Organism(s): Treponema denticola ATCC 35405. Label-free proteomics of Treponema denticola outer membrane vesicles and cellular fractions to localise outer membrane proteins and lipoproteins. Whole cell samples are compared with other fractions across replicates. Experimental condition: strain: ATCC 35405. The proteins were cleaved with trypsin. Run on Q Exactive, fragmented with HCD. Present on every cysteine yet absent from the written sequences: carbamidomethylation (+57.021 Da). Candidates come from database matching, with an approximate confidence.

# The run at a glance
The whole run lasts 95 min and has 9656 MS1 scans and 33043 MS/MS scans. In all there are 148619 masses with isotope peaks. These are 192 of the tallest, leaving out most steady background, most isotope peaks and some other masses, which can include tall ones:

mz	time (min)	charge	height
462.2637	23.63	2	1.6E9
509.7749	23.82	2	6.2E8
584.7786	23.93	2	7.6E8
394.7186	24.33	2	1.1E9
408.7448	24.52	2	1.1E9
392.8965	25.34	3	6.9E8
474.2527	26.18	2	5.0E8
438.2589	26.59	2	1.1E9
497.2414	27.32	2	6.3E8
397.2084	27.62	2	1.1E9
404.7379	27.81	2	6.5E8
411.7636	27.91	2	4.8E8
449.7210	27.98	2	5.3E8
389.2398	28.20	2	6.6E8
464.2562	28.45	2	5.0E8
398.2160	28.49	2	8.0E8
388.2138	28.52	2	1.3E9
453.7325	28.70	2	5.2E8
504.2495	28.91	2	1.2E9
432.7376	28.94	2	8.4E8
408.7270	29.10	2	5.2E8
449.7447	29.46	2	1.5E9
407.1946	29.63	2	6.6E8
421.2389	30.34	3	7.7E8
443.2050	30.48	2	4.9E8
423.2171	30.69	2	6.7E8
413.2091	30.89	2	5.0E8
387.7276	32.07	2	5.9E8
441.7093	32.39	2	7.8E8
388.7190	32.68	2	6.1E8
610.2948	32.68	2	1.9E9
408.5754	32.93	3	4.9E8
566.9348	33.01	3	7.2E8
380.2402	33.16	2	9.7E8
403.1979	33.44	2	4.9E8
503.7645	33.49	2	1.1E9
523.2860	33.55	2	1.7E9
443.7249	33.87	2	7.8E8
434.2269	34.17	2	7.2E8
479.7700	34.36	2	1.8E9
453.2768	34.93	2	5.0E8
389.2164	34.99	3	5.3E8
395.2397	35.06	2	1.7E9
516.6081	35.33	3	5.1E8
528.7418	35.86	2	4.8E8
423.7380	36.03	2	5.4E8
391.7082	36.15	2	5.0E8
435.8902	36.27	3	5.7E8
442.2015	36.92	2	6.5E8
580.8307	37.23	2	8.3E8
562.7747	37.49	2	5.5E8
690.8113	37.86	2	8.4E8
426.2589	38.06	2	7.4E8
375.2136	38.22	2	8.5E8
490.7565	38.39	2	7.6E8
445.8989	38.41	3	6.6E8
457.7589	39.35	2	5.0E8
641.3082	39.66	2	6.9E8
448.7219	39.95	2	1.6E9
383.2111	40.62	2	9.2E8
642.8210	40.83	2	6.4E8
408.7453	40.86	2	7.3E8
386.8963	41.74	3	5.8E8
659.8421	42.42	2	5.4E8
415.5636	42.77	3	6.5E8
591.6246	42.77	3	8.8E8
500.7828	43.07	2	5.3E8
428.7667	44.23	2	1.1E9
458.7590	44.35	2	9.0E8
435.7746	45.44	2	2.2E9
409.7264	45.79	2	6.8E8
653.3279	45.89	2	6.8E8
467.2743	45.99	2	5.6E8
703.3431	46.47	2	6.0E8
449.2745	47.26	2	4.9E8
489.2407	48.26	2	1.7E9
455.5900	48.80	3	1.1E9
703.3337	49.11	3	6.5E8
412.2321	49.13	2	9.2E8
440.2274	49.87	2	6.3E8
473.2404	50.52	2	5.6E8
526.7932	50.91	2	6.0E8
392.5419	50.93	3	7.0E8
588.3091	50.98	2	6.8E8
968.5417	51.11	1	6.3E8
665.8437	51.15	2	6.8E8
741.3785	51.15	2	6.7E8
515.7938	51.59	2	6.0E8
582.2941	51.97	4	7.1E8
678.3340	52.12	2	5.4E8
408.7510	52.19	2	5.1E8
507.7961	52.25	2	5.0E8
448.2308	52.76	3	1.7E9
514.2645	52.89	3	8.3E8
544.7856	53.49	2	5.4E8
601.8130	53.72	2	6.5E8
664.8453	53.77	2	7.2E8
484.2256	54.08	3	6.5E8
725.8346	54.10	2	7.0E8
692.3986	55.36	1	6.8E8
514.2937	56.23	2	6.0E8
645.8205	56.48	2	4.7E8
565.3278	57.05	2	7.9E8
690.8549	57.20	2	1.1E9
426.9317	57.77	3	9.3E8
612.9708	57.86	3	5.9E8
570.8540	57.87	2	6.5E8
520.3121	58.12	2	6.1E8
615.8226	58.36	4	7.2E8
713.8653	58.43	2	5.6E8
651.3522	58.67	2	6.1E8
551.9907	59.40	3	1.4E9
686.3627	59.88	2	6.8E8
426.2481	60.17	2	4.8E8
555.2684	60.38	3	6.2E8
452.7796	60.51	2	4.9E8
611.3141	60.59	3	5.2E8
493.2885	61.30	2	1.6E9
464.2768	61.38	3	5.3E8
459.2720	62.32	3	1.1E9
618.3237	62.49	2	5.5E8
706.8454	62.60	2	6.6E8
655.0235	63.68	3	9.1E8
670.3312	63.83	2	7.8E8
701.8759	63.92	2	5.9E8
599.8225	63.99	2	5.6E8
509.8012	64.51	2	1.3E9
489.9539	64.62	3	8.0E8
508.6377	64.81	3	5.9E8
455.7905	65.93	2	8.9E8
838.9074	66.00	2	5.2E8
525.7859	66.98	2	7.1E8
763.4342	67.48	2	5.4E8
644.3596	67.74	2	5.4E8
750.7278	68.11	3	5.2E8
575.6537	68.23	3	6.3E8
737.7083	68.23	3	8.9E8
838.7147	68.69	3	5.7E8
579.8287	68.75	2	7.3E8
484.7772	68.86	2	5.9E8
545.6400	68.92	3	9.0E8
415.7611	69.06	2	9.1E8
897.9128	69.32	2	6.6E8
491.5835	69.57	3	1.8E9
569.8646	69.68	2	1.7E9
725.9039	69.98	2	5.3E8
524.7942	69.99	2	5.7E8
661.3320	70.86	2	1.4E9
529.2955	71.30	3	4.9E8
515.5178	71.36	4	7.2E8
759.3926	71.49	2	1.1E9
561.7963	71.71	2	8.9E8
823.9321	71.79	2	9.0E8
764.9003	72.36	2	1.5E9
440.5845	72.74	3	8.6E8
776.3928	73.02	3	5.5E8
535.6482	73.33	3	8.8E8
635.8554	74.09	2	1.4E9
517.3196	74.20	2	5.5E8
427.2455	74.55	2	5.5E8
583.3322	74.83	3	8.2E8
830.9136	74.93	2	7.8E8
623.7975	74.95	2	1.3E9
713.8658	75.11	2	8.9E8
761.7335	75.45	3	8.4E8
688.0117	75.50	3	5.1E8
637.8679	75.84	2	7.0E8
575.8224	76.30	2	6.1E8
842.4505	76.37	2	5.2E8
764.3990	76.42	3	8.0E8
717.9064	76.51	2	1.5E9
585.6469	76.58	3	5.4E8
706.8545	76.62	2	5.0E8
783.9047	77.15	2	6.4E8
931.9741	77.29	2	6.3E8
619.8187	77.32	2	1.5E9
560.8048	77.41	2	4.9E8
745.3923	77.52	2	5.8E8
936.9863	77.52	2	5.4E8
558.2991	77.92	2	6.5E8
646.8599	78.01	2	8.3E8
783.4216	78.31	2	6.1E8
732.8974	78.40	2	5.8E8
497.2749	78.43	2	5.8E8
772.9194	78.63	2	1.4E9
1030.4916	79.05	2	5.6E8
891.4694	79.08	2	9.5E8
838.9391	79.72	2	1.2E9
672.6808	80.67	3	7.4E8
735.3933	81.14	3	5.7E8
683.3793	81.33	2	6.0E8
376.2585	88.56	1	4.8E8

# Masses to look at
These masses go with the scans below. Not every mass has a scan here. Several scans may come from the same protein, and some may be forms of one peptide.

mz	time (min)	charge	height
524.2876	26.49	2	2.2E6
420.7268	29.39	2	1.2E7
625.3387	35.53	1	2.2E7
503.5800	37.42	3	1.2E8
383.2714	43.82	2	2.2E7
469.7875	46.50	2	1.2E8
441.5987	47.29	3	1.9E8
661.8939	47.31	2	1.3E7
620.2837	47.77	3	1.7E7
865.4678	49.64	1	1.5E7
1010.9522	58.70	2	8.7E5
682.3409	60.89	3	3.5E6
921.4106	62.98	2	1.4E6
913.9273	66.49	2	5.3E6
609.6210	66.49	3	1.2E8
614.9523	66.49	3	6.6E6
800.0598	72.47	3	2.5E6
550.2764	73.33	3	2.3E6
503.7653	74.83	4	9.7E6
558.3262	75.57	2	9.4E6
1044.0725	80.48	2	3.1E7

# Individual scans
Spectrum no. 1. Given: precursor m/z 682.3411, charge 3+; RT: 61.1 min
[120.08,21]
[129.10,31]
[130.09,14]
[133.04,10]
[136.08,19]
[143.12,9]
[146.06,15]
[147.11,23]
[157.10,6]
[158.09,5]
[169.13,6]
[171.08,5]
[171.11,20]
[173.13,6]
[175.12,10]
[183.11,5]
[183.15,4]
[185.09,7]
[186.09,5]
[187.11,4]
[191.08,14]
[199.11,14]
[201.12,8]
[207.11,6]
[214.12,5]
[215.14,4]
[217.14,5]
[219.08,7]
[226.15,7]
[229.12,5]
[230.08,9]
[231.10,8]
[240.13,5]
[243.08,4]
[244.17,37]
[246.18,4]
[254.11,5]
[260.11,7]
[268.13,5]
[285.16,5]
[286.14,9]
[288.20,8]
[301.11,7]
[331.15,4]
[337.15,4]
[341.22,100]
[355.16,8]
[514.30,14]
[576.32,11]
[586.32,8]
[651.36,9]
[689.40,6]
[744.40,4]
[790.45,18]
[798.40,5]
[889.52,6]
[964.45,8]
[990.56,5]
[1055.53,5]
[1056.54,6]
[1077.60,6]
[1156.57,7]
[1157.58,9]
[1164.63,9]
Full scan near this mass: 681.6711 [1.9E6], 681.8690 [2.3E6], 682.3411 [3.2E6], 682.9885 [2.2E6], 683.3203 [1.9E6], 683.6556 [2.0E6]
Fragment ions:
y1: 175.12
y2: 288.20
y4: 514.30
y5: 651.36
y8: 1055.53
y9: 1156.57
b2: 260.11
y1-NH3: 158.09
F immonium: 120.08
C(cam) immonium: 133.04
y8 isotope: 1056.54
y9 isotope: 1157.58
Rank 1: VCTEVNALTFQEHPELR picked at isotope +2
Assignment confidence: highly likely, 90%

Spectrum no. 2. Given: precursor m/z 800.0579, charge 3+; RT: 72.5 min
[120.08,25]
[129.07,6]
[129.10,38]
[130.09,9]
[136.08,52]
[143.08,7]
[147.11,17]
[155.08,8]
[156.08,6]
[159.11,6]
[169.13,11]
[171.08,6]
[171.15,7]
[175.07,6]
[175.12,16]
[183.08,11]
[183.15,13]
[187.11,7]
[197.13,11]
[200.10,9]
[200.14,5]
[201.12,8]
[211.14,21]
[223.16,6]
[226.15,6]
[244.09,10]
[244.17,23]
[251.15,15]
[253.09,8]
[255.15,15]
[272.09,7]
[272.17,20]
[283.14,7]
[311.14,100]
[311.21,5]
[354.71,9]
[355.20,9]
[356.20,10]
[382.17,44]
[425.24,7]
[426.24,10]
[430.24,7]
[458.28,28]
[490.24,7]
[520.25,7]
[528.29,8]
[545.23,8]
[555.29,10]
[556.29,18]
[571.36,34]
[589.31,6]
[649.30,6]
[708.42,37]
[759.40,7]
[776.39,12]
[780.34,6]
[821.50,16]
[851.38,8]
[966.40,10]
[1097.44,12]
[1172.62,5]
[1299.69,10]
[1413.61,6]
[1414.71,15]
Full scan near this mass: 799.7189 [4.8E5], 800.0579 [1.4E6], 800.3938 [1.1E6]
Fragment ions: -
Rank 1: unassigned

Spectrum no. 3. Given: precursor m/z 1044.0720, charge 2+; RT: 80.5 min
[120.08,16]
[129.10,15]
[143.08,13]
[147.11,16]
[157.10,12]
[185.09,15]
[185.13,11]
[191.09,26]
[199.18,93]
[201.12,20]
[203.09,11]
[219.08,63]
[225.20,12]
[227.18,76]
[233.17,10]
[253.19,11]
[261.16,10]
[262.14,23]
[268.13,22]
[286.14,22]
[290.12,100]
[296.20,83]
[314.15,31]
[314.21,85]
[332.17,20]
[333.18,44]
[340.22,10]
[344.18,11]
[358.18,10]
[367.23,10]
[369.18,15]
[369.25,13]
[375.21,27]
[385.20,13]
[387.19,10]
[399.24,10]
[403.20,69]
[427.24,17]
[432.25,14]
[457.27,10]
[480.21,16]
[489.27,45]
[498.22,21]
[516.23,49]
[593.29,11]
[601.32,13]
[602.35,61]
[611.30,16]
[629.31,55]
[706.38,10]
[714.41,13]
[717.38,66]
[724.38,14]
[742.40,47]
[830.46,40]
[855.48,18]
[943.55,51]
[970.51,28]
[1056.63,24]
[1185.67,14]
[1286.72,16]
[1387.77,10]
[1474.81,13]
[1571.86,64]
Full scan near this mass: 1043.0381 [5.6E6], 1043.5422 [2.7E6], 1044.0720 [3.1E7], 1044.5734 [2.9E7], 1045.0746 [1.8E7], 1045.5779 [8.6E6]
Fragment ions:
y1: 147.11
y2: 262.14
y3: 333.18
y4: 432.25
y5: 489.27
y6: 602.35
y7: 717.38
y8: 830.46
y9: 943.55
y10: 1056.63
y11: 1185.67
y12: 1286.72
y13: 1387.77
y14: 1474.81
y15: 1571.86
b2: 227.18
b3: 314.21
y1-H2O: 129.10
b3-H2O: 296.20
b4-H2O: 427.24
a2: 199.18
int. GV: 157.10
int. PS: 185.09
int. SM-CO: 191.09
int. IS: 201.12
int. MA: 203.09
int. SM: 219.08
int. PST-H2O: 268.13
int. PST: 286.14
int. SMA: 290.12
int. ISM-H2O: 314.15
int. ISM: 332.17
int. TEI: 344.18
int. PSTT: 387.19
int. ISMA: 403.20
int. TEIL: 457.27
int. PSTTE: 516.23
int. PSTTEI: 629.31
Rank 1: IISMAPSTTEILIDLGVADK
Assignment confidence: almost certain, 99%

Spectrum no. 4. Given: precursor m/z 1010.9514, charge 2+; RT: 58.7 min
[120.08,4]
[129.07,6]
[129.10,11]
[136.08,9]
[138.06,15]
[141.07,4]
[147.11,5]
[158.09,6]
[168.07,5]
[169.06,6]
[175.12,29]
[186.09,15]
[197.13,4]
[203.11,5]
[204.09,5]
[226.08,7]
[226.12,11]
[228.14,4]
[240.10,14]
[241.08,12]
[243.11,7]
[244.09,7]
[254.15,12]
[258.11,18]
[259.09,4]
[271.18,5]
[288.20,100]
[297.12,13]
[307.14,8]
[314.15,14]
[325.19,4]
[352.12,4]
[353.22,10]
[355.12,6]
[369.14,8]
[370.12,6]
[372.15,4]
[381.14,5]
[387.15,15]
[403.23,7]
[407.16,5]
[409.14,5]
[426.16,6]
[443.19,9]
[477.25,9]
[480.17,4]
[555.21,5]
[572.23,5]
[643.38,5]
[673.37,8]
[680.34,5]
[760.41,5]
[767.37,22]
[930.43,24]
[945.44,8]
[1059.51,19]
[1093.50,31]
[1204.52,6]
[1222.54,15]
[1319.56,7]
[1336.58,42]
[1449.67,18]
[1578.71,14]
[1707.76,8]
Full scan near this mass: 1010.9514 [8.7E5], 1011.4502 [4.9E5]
Fragment ions:
y1: 175.12
y2: 288.20
y3: 403.23
y5: 680.34
y6: 767.37
y7: 930.43
y8: 1093.50
y9: 1222.54
y10: 1336.58
y11: 1449.67
y12: 1578.71
y13: 1707.76
b2: 186.09
b3: 314.15
b4: 443.19
b5: 572.23
y2-NH3: 271.18
y9-H2O: 1204.52
y10-NH3: 1319.56
b2-NH3: 169.06
b3-NH3: 297.12
b4-NH3: 426.16
b5-NH3: 555.21
a2: 158.09
int. NE-H2O: 226.08
int. IN: 228.14
int. QE-H2O: 240.10
int. EE-H2O: 241.08
int. NQ: 243.11
int. NE: 244.09
int. QE: 258.11
int. EE: 259.09
int. QEE-H2O: 369.14
int. NQE: 372.15
int. QEE: 387.15
int. NEY: 407.16
int. SNYD: 480.17
Y immonium: 136.08
Rank 1: ANQEEINEYYSNYDIR
Assignment confidence: almost certain, 99%

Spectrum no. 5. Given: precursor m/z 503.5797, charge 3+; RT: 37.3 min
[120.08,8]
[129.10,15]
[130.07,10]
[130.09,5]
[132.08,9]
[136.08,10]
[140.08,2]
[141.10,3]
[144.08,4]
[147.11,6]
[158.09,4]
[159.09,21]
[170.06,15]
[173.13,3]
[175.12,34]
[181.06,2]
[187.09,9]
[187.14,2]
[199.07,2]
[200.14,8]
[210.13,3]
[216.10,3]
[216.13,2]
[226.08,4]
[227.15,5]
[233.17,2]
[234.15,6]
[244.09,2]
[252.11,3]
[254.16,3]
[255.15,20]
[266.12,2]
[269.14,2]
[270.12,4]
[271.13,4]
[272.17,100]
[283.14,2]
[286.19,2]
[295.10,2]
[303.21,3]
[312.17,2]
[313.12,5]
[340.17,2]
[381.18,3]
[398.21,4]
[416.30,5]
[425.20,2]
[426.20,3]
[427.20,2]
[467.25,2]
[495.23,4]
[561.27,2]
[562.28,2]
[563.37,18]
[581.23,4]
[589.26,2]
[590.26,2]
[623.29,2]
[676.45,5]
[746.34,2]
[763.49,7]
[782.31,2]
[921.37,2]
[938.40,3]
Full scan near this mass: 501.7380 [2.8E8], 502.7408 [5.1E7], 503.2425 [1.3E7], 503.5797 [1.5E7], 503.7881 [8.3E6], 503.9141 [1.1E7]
Fragment ions: -
Rank 1: unassigned

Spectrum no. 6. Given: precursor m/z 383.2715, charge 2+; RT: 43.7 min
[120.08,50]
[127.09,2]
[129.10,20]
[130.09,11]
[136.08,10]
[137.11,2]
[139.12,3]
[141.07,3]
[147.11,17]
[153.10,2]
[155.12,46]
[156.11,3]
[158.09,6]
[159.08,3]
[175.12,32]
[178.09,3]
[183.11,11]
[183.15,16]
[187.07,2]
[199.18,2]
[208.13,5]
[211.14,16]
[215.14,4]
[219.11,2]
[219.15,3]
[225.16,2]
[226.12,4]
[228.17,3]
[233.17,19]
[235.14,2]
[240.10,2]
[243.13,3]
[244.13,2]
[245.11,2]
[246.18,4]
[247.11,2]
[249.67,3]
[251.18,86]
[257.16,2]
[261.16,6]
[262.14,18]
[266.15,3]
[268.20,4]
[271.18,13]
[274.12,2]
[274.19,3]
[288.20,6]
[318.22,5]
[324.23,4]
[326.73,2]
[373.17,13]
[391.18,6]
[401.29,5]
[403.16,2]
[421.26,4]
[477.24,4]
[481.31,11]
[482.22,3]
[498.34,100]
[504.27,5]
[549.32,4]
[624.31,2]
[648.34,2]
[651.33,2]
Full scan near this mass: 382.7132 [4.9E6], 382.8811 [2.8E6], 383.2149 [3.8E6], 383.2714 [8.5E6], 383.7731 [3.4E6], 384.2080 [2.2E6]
Fragment ions: -
Rank 1: unassigned

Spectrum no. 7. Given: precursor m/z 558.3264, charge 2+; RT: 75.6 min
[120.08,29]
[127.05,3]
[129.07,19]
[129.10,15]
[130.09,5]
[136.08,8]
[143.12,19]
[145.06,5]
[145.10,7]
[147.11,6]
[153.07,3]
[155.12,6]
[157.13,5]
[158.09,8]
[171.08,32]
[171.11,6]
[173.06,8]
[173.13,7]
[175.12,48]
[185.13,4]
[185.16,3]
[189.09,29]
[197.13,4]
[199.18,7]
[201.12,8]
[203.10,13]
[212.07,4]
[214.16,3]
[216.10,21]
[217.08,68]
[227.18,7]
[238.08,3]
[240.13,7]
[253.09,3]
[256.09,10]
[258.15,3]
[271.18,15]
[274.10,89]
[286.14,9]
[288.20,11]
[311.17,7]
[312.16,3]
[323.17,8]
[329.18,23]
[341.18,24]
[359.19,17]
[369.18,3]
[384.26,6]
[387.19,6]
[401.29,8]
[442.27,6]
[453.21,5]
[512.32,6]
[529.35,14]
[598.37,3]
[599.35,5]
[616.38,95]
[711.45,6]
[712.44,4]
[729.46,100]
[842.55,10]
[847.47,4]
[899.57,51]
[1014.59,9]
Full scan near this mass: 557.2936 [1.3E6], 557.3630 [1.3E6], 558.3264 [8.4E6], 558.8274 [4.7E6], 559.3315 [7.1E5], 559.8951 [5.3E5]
Fragment ions:
y1: 175.12
y2: 288.20
y3: 401.29
y4: 529.35
y5: 616.38
y6: 729.46
y7: 842.55
y8: 899.57
y9: 1014.59
b2: 217.08
b3: 274.10
b4: 387.19
y1-NH3: 158.09
y2-NH3: 271.18
y3-NH3: 384.26
y4-NH3: 512.32
y5-H2O: 598.37
y5-NH3: 599.35
y6-H2O: 711.45
y6-NH3: 712.44
b3-H2O: 256.09
b4-H2O: 369.18
a2: 189.09
a4: 359.19
int. GL-CO: 143.12
int. DG-CO: 145.06
int. GL: 171.11
int. DG: 173.06
int. LS-CO: 173.13
int. LL-CO: 199.18
int. LS: 201.12
int. SQ: 216.10
int. LL: 227.18
int. DGL: 286.14
int. LSQ-H2O: 311.17
int. LSQ: 329.18
int. LLSQ: 442.27
Rank 1: TDGLLSQIIR
Assignment confidence: almost certain, 99%

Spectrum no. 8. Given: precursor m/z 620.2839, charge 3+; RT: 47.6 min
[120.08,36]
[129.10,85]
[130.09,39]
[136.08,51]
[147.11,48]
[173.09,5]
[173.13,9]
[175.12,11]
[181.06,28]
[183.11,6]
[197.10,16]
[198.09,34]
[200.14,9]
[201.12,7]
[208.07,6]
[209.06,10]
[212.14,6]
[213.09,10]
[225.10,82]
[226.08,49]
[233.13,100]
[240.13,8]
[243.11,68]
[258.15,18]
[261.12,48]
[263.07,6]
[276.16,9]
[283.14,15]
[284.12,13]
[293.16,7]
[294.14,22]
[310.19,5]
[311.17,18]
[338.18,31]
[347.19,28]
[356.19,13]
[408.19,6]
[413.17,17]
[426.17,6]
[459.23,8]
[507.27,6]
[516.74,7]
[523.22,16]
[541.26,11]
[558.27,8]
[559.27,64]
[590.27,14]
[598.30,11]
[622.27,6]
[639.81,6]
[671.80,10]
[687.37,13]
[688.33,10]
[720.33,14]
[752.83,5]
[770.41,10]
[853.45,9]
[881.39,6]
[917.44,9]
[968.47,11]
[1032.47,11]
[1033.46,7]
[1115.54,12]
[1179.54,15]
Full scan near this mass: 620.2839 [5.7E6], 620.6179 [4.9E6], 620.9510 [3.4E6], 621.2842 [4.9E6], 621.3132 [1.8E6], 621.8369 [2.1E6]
Fragment ions:
y1: 147.11
y2: 276.16
y3: 347.19
y5: 559.27
y6: 687.37
y10++: 622.27
b2: 243.11
b3: 356.19
y1-H2O: 129.10
y1-NH3: 130.09
y2-H2O: 258.15
y5-H2O: 541.26
y7-CH4SO: 770.41
y8-CH4SO: 917.44
y9-CH4SO: 1032.47
y10-CH4SO: 1179.54
y10-CH4SO++: 590.27
b2-H2O: 225.10
b2-NH3: 226.08
b3-H2O: 338.18
b5-H2O: 598.30
int. PD: 213.09
int. PY-CO: 233.13
int. PY: 261.12
int. PDA: 284.12
int. PYF: 408.19
int. PDAE: 413.17
int. YFD: 426.17
int. PYFD: 523.22
F immonium: 120.08
Y immonium: 136.08
Rank 1: QNIPYFDM[Oxidation]M[Oxidation]KPDAEK
Assignment confidence: almost certain, 99%

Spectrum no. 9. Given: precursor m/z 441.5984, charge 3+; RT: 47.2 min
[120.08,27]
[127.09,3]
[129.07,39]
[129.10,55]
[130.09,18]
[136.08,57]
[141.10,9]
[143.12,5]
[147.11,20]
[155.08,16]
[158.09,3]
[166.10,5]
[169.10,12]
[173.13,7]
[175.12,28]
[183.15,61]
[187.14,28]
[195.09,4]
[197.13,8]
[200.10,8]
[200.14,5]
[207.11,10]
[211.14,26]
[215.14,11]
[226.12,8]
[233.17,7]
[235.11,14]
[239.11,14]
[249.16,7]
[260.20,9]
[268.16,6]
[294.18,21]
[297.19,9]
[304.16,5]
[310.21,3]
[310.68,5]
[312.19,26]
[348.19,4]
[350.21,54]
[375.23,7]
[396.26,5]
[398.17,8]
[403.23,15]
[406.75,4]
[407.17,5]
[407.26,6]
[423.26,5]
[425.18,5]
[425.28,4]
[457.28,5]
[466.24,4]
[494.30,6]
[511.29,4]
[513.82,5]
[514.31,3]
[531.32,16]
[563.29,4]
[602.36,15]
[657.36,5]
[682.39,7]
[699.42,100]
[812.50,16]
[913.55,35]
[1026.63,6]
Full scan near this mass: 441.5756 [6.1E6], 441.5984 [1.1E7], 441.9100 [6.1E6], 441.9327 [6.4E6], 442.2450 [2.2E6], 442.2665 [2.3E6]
Fragment ions:
y1: 175.12
y2: 304.16
y3: 403.23
y4: 531.32
y5: 602.36
y6: 699.42
y6++: 350.21
y7: 812.50
y7++: 406.75
y8: 913.55
y8++: 457.28
y9: 1026.63
y9++: 513.82
y10+++: 375.23
b2: 129.07
b3: 200.10
b6: 511.29
y1-NH3: 158.09
y6-NH3: 682.39
int. GAP: 226.12
int. PIT-H2O: 294.18
int. PAK: 297.19
int. PIT: 312.19
int. PAKV: 396.26
int. PITL: 425.28
Rank 1: AGAPITLPAKVER
Assignment confidence: almost certain, 99%
Apparently also in the isolation window: HTADKLYAYLK, charge 3, m/z 441.58; its peaks: y1 147.11, b2 239.11, y2 260.20, y3 423.26, b4 425.18, y4 494.30, y5 657.36

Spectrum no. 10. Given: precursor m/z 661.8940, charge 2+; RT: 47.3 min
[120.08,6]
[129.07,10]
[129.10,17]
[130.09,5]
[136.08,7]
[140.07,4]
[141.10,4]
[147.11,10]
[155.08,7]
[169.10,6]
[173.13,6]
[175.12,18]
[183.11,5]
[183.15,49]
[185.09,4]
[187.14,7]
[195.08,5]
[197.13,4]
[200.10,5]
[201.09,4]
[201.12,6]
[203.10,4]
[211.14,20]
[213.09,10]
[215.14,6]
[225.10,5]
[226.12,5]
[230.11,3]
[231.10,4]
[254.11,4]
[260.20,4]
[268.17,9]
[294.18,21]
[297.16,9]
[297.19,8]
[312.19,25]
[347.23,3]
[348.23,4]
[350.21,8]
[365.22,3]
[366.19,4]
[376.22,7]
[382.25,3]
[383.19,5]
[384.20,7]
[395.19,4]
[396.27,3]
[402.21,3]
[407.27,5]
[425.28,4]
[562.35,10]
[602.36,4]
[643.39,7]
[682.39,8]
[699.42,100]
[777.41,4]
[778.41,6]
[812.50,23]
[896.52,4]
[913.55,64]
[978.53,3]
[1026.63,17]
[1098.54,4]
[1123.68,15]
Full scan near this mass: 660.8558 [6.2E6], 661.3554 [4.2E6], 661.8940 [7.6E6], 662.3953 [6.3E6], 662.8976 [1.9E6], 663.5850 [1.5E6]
Same neutral mass as scan 9, in a different charge state and at about the same time. Shared peaks include that scan's b3, y1, y5, y6, y6++, y7, y8 and y9.
Fragment ions:
y1: 175.12
y5: 602.36
y6: 699.42
y6++: 350.21
y7: 812.50
y8: 913.55
y9: 1026.63
y10: 1123.68
y10++: 562.35
b2: 129.07
b3: 200.10
b4: 297.16
y6-NH3: 682.39
y8-NH3: 896.52
int. AP-CO: 141.10
int. AP: 169.10
int. PI-CO: 183.15
int. IT-CO: 187.14
int. IT-H2O: 197.13
int. PI: 211.14
int. IT: 215.14
int. GAP: 226.12
int. PIT-H2O: 294.18
int. PAK: 297.19
int. PIT: 312.19
int. PITL: 425.28
Rank 1: AGAPITLPAKVER
Assignment confidence: almost certain, 99%

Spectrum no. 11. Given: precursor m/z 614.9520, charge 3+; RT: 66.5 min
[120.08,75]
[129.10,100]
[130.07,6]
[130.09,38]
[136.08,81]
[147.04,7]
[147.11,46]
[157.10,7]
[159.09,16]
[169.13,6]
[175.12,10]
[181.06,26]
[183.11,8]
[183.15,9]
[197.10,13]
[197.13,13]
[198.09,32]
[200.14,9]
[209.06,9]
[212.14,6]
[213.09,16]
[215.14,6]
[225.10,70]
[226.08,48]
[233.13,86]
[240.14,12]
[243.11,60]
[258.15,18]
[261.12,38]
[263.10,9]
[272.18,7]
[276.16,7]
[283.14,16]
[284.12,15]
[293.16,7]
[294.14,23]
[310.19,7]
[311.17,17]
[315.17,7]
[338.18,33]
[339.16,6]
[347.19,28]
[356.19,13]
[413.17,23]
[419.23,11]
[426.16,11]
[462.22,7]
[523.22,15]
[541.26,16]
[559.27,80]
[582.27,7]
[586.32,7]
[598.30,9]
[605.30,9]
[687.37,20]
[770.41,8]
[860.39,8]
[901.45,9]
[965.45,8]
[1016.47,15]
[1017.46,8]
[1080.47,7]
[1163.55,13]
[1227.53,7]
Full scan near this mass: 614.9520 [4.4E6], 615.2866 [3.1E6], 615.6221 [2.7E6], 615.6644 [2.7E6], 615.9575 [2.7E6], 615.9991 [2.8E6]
Against scan 8, this peptide measures about 16.00 Da lighter. Shared peaks include that scan's b2, b3, y1, y3, y5 and y6.
Fragment ions:
y1: 147.11
y3: 347.19
y4: 462.22
y5: 559.27
y6: 687.37
y8: 965.45
y9: 1080.47
b2: 243.11
b3: 356.19
y1-H2O: 129.10
y1-NH3: 130.09
y2-H2O: 258.15
y2-NH3++: 130.07
y5-H2O: 541.26
y7-CH4SO: 770.41
y8-CH4SO: 901.45
y9-CH4SO: 1016.47
y10-CH4SO: 1163.55
b2-H2O: 225.10
b2-NH3: 226.08
b3-H2O: 338.18
b5-H2O: 598.30
b7-H2O: 860.39
int. PD: 213.09
int. PY-CO: 233.13
int. PY: 261.12
int. FD: 263.10
int. PDA: 284.12
int. PDAE: 413.17
int. YFD: 426.16
int. PYFD: 523.22
F immonium: 120.08
Y immonium: 136.08
Rank 1: QNIPYFDMM[Oxidation]KPDAEK
Assignment confidence: about even, 50%
Also possible: QNIPYFDM[Oxidation]MKPDAEK (about even, 50%)
The doubt is over which residue is modified.

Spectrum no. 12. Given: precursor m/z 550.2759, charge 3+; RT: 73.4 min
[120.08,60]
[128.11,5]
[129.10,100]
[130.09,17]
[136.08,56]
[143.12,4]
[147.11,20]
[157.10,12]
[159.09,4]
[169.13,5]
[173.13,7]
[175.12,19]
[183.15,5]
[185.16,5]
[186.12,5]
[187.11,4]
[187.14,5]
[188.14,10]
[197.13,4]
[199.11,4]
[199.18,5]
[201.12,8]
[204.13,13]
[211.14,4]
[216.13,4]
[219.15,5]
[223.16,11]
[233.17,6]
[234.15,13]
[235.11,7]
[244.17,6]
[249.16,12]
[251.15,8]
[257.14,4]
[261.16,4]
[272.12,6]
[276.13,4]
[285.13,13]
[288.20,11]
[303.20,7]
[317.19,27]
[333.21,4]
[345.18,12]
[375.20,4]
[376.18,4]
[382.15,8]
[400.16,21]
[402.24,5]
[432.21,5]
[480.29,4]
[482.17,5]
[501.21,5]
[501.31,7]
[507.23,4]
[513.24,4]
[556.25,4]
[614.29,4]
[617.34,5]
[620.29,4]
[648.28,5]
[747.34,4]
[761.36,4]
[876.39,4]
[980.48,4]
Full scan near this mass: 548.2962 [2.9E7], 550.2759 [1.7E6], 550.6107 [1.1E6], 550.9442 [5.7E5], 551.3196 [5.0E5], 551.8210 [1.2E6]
Fragment ions:
y1: 147.11
y2: 234.15
y3: 333.21
y5: 617.34
y8: 980.48
b2: 157.10
b3: 272.12
b5: 556.25
y1-NH3: 130.09
y2-H2O: 216.13
a2: 129.10
int. DFH: 400.16
int. FTDH: 501.21
int. DFHI: 513.24
F immonium: 120.08
Rank 1: GVDFHIFTDHFVSK
Assignment confidence: almost certain, 99%

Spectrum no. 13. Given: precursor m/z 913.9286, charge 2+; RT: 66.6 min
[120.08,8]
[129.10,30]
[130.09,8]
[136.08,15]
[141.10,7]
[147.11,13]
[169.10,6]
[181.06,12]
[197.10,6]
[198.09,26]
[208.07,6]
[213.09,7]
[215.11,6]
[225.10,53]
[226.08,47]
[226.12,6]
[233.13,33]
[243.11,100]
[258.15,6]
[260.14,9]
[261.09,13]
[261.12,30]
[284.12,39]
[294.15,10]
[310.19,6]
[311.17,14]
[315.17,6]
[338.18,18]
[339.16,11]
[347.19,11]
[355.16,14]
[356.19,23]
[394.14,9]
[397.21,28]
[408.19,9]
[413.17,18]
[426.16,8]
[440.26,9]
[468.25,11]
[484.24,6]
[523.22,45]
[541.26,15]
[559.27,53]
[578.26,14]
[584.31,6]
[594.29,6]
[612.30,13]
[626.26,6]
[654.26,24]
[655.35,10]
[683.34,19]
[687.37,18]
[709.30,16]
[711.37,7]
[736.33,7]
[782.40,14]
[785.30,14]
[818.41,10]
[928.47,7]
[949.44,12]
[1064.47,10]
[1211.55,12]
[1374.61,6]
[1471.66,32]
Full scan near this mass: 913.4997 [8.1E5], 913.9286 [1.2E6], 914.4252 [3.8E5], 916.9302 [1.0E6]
Compared with scan 8, the neutral mass is about 31.99 Da lighter. Shared peaks include that scan's b2, b3, y1, y3, y5 and y6.
Fragment ions:
y1: 147.11
y3: 347.19
y5: 559.27
y6: 687.37
y7: 818.41
y8: 949.44
y9: 1064.47
y10: 1211.55
y11: 1374.61
y12: 1471.66
y12++: 736.33
b2: 243.11
b3: 356.19
y1-H2O: 129.10
y1-NH3: 130.09
y2-H2O: 258.15
y5-H2O: 541.26
b2-H2O: 225.10
b2-NH3: 226.08
b3-H2O: 338.18
b3-NH3: 339.16
a2: 215.11
int. PD: 213.09
int. PY-CO: 233.13
int. MK: 260.14
int. PY: 261.12
int. PDA: 284.12
int. FDM: 394.14
int. PYF: 408.19
int. PDAE: 413.17
int. YFD: 426.16
int. PYFD: 523.22
int. PYFDM: 654.26
int. PYFDMM: 785.30
F immonium: 120.08
Y immonium: 136.08
Rank 1: QNIPYFDMMKPDAEK
Assignment confidence: almost certain, 99%

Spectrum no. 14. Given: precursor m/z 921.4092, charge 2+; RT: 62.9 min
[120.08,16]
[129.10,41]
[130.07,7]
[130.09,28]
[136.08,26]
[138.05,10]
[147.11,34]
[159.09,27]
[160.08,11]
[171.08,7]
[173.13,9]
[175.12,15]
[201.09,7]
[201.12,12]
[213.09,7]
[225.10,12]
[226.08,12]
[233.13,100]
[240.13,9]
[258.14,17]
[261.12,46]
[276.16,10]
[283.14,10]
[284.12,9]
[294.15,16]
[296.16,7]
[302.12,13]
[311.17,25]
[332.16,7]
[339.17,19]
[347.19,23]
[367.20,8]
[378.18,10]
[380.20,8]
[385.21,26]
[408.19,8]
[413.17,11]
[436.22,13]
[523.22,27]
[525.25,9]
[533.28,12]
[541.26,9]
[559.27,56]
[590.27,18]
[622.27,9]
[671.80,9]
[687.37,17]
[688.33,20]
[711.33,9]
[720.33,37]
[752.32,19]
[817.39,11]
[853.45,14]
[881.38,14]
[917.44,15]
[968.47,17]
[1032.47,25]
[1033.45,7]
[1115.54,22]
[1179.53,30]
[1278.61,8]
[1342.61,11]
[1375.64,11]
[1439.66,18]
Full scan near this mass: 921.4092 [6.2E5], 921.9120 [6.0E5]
Against scan 8, this peptide measures about 17.03 Da lighter. Recurring here: scan 8's y1, y2, y3, y5, y6 and y10++. Shifted by that mass: that scan's b2 to 226.08, b3 to 339.17.
Fragment ions:
y1: 147.11
y2: 276.16
y3: 347.19
y5: 559.27
y6: 687.37
y10++: 622.27
y12++: 752.32
b2: 226.08
b3: 339.17
b4: 436.22
y1-H2O: 129.10
y1-NH3: 130.09
y2-H2O: 258.14
y5-H2O: 541.26
y8-CH4SO: 917.44
y9-CH4SO: 1032.47
y10-CH4SO: 1179.53
y10-CH4SO++: 590.27
y11-CH4SO: 1342.61
y12-CH4SO: 1439.66
y12-CH4SO++: 720.33
a3: 311.17
int. PDA: 284.12
int. PYF: 408.19
int. PDAE: 413.17
int. PYFD: 523.22
F immonium: 120.08
Y immonium: 136.08
Rank 1: [Gln->pyro-Glu]-QNIPYFDM[Oxidation]M[Oxidation]KPDAEK
Assignment confidence: almost certain, 99%

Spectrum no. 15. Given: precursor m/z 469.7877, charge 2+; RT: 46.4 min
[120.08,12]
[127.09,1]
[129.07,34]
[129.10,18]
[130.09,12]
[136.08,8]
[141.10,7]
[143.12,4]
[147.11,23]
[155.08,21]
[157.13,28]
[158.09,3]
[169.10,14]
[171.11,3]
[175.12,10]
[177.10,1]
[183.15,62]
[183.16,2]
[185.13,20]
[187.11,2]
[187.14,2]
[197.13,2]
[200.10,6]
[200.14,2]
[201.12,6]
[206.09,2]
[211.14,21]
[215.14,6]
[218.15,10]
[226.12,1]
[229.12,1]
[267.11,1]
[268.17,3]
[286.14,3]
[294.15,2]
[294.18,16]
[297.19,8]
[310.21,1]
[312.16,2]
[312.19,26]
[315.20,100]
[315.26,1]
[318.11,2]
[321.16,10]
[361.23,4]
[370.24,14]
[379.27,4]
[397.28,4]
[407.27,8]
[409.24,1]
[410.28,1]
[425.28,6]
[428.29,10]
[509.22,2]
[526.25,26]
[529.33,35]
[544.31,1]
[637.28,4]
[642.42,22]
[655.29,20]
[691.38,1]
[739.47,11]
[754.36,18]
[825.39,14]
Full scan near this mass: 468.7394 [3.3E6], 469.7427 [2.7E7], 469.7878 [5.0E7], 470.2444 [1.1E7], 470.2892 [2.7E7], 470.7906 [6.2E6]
Relative to scan 9, this peptide measures about 384.21 Da lighter. Shared peaks include scan 9's b2 and b3. Moved by the same mass: scan 9's y4 to 147.11 (y1 here), y5 to 218.15 (y2 here), y6 to 315.20 (y3 here), y7 to 428.29 (y4 here), y8 to 529.33 (y5 here).
Fragment ions:
y1: 147.11
y2: 218.15
y3: 315.20
y4: 428.29
y5: 529.33
y6: 642.42
y7: 739.47
y7++: 370.24
b2: 129.07
b3: 200.10
y1-H2O: 129.10
y1-NH3: 130.09
y2-H2O: 200.14
y2-NH3: 201.12
y3-H2O: 297.19
y4-H2O: 410.28
y7-H2O++: 361.23
int. GAP: 226.12
int. PIT-H2O: 294.18
int. PIT: 312.19
int. PITL: 425.28
Rank 1: AGAPITLPAK
Assignment confidence: almost certain, 99%
Apparently also in the isolation window: LAVEGMYR, charge 2, m/z 469.74; its peaks: y1 175.12, b2 185.13, y4 526.25, y5 655.29, y6 754.36, y7 825.39

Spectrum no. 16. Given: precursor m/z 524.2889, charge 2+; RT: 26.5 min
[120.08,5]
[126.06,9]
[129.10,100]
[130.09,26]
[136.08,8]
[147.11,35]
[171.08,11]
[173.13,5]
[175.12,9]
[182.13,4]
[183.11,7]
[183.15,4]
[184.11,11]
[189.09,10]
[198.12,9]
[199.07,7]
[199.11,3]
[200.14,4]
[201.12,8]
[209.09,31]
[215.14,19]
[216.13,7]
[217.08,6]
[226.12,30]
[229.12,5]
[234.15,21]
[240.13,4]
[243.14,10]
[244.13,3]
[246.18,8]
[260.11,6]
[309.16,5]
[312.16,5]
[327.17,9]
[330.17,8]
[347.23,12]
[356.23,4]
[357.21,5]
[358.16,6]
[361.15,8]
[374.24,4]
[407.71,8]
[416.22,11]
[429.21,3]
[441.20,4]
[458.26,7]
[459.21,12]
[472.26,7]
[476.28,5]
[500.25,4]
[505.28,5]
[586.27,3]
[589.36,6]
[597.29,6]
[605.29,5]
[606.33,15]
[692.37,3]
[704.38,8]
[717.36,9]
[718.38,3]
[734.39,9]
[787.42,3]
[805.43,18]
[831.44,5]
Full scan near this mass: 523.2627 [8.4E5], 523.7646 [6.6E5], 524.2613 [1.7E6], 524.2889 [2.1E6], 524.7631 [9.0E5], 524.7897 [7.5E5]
Fragment ions:
y1: 147.11
y2: 234.15
y3: 347.23
y4: 476.28
y5: 589.36
y6: 704.38
y7: 805.43
y1-H2O: 129.10
y1-NH3: 130.09
y2-H2O: 216.13
y4-H2O: 458.26
y7-H2O: 787.42
b2-NH3: 226.12
b3-NH3: 327.17
int. TDI-H2O: 312.16
int. TDI: 330.17
int. DIE: 358.16
int. TDIE: 459.21
Rank 1: NKTDIELSK
Assignment confidence: almost certain, 99%

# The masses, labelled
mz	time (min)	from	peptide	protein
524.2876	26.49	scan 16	NKTDIELSK	Uncharacterized protein (Q73JS4)
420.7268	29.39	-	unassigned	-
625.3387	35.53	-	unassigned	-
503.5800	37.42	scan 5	unassigned	-
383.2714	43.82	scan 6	unassigned	-
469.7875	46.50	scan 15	AGAPITLPAK	Iron compound ABC transporter, periplasmic iron compound-binding protein, putative (Q73KI4)
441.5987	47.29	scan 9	AGAPITLPAKVER	Iron compound ABC transporter, periplasmic iron compound-binding protein, putative (Q73KI4)
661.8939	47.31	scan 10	AGAPITLPAKVER	Iron compound ABC transporter, periplasmic iron compound-binding protein, putative (Q73KI4)
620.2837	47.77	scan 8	QNIPYFDM[Oxidation]M[Oxidation]KPDAEK	Iron compound ABC transporter, periplasmic iron compound-binding protein, putative (Q73KI4)
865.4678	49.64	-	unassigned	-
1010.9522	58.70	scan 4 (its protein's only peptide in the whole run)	ANQEEINEYYSNYDIR	BrnT family toxin (Q73M74) (rests on one peptide)
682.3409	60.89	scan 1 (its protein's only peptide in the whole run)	VCTEVNALTFQEHPELR picked at isotope +2	diguanylate cyclase (Q73J51) (rests on one peptide)
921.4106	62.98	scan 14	[Gln->pyro-Glu]-QNIPYFDM[Oxidation]M[Oxidation]KPDAEK	Iron compound ABC transporter, periplasmic iron compound-binding protein, putative (Q73KI4)
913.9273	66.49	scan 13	QNIPYFDMMKPDAEK	Iron compound ABC transporter, periplasmic iron compound-binding protein, putative (Q73KI4)
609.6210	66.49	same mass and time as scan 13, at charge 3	QNIPYFDMMKPDAEK	Iron compound ABC transporter, periplasmic iron compound-binding protein, putative (Q73KI4)
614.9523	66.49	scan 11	QNIPYFDMM[Oxidation]KPDAEK (site uncertain)	Iron compound ABC transporter, periplasmic iron compound-binding protein, putative (Q73KI4)
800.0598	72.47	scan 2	unassigned	-
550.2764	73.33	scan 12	GVDFHIFTDHFVSK	Uncharacterized protein (Q73JS4)
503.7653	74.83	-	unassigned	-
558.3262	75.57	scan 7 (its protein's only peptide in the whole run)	TDGLLSQIIR	diguanylate cyclase (Q73J51) (rests on one peptide)
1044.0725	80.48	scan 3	IISMAPSTTEILIDLGVADK	Iron compound ABC transporter, periplasmic iron compound-binding protein, putative (Q73KI4)

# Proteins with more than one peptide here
- Scans 1 and 7: 2 peptides of diguanylate cyclase (TDE_2725, Q73J51). These scans cover residues 144-153 and 263-279 of its 322 residues.
- Scans 3, 8, 9, 10, 11, 13, 14 and 15: 4 peptides of Iron compound ABC transporter, periplasmic iron compound-binding protein, putative (TDE_2234, Q73KI4). These scans cover residues 41-73 and 89-103 of its 311 residues.
- Scans 12 and 16: 2 peptides of Uncharacterized protein (TDE_2486, Q73JS4). These scans cover residues 79-92 and 106-114 of its 184 residues.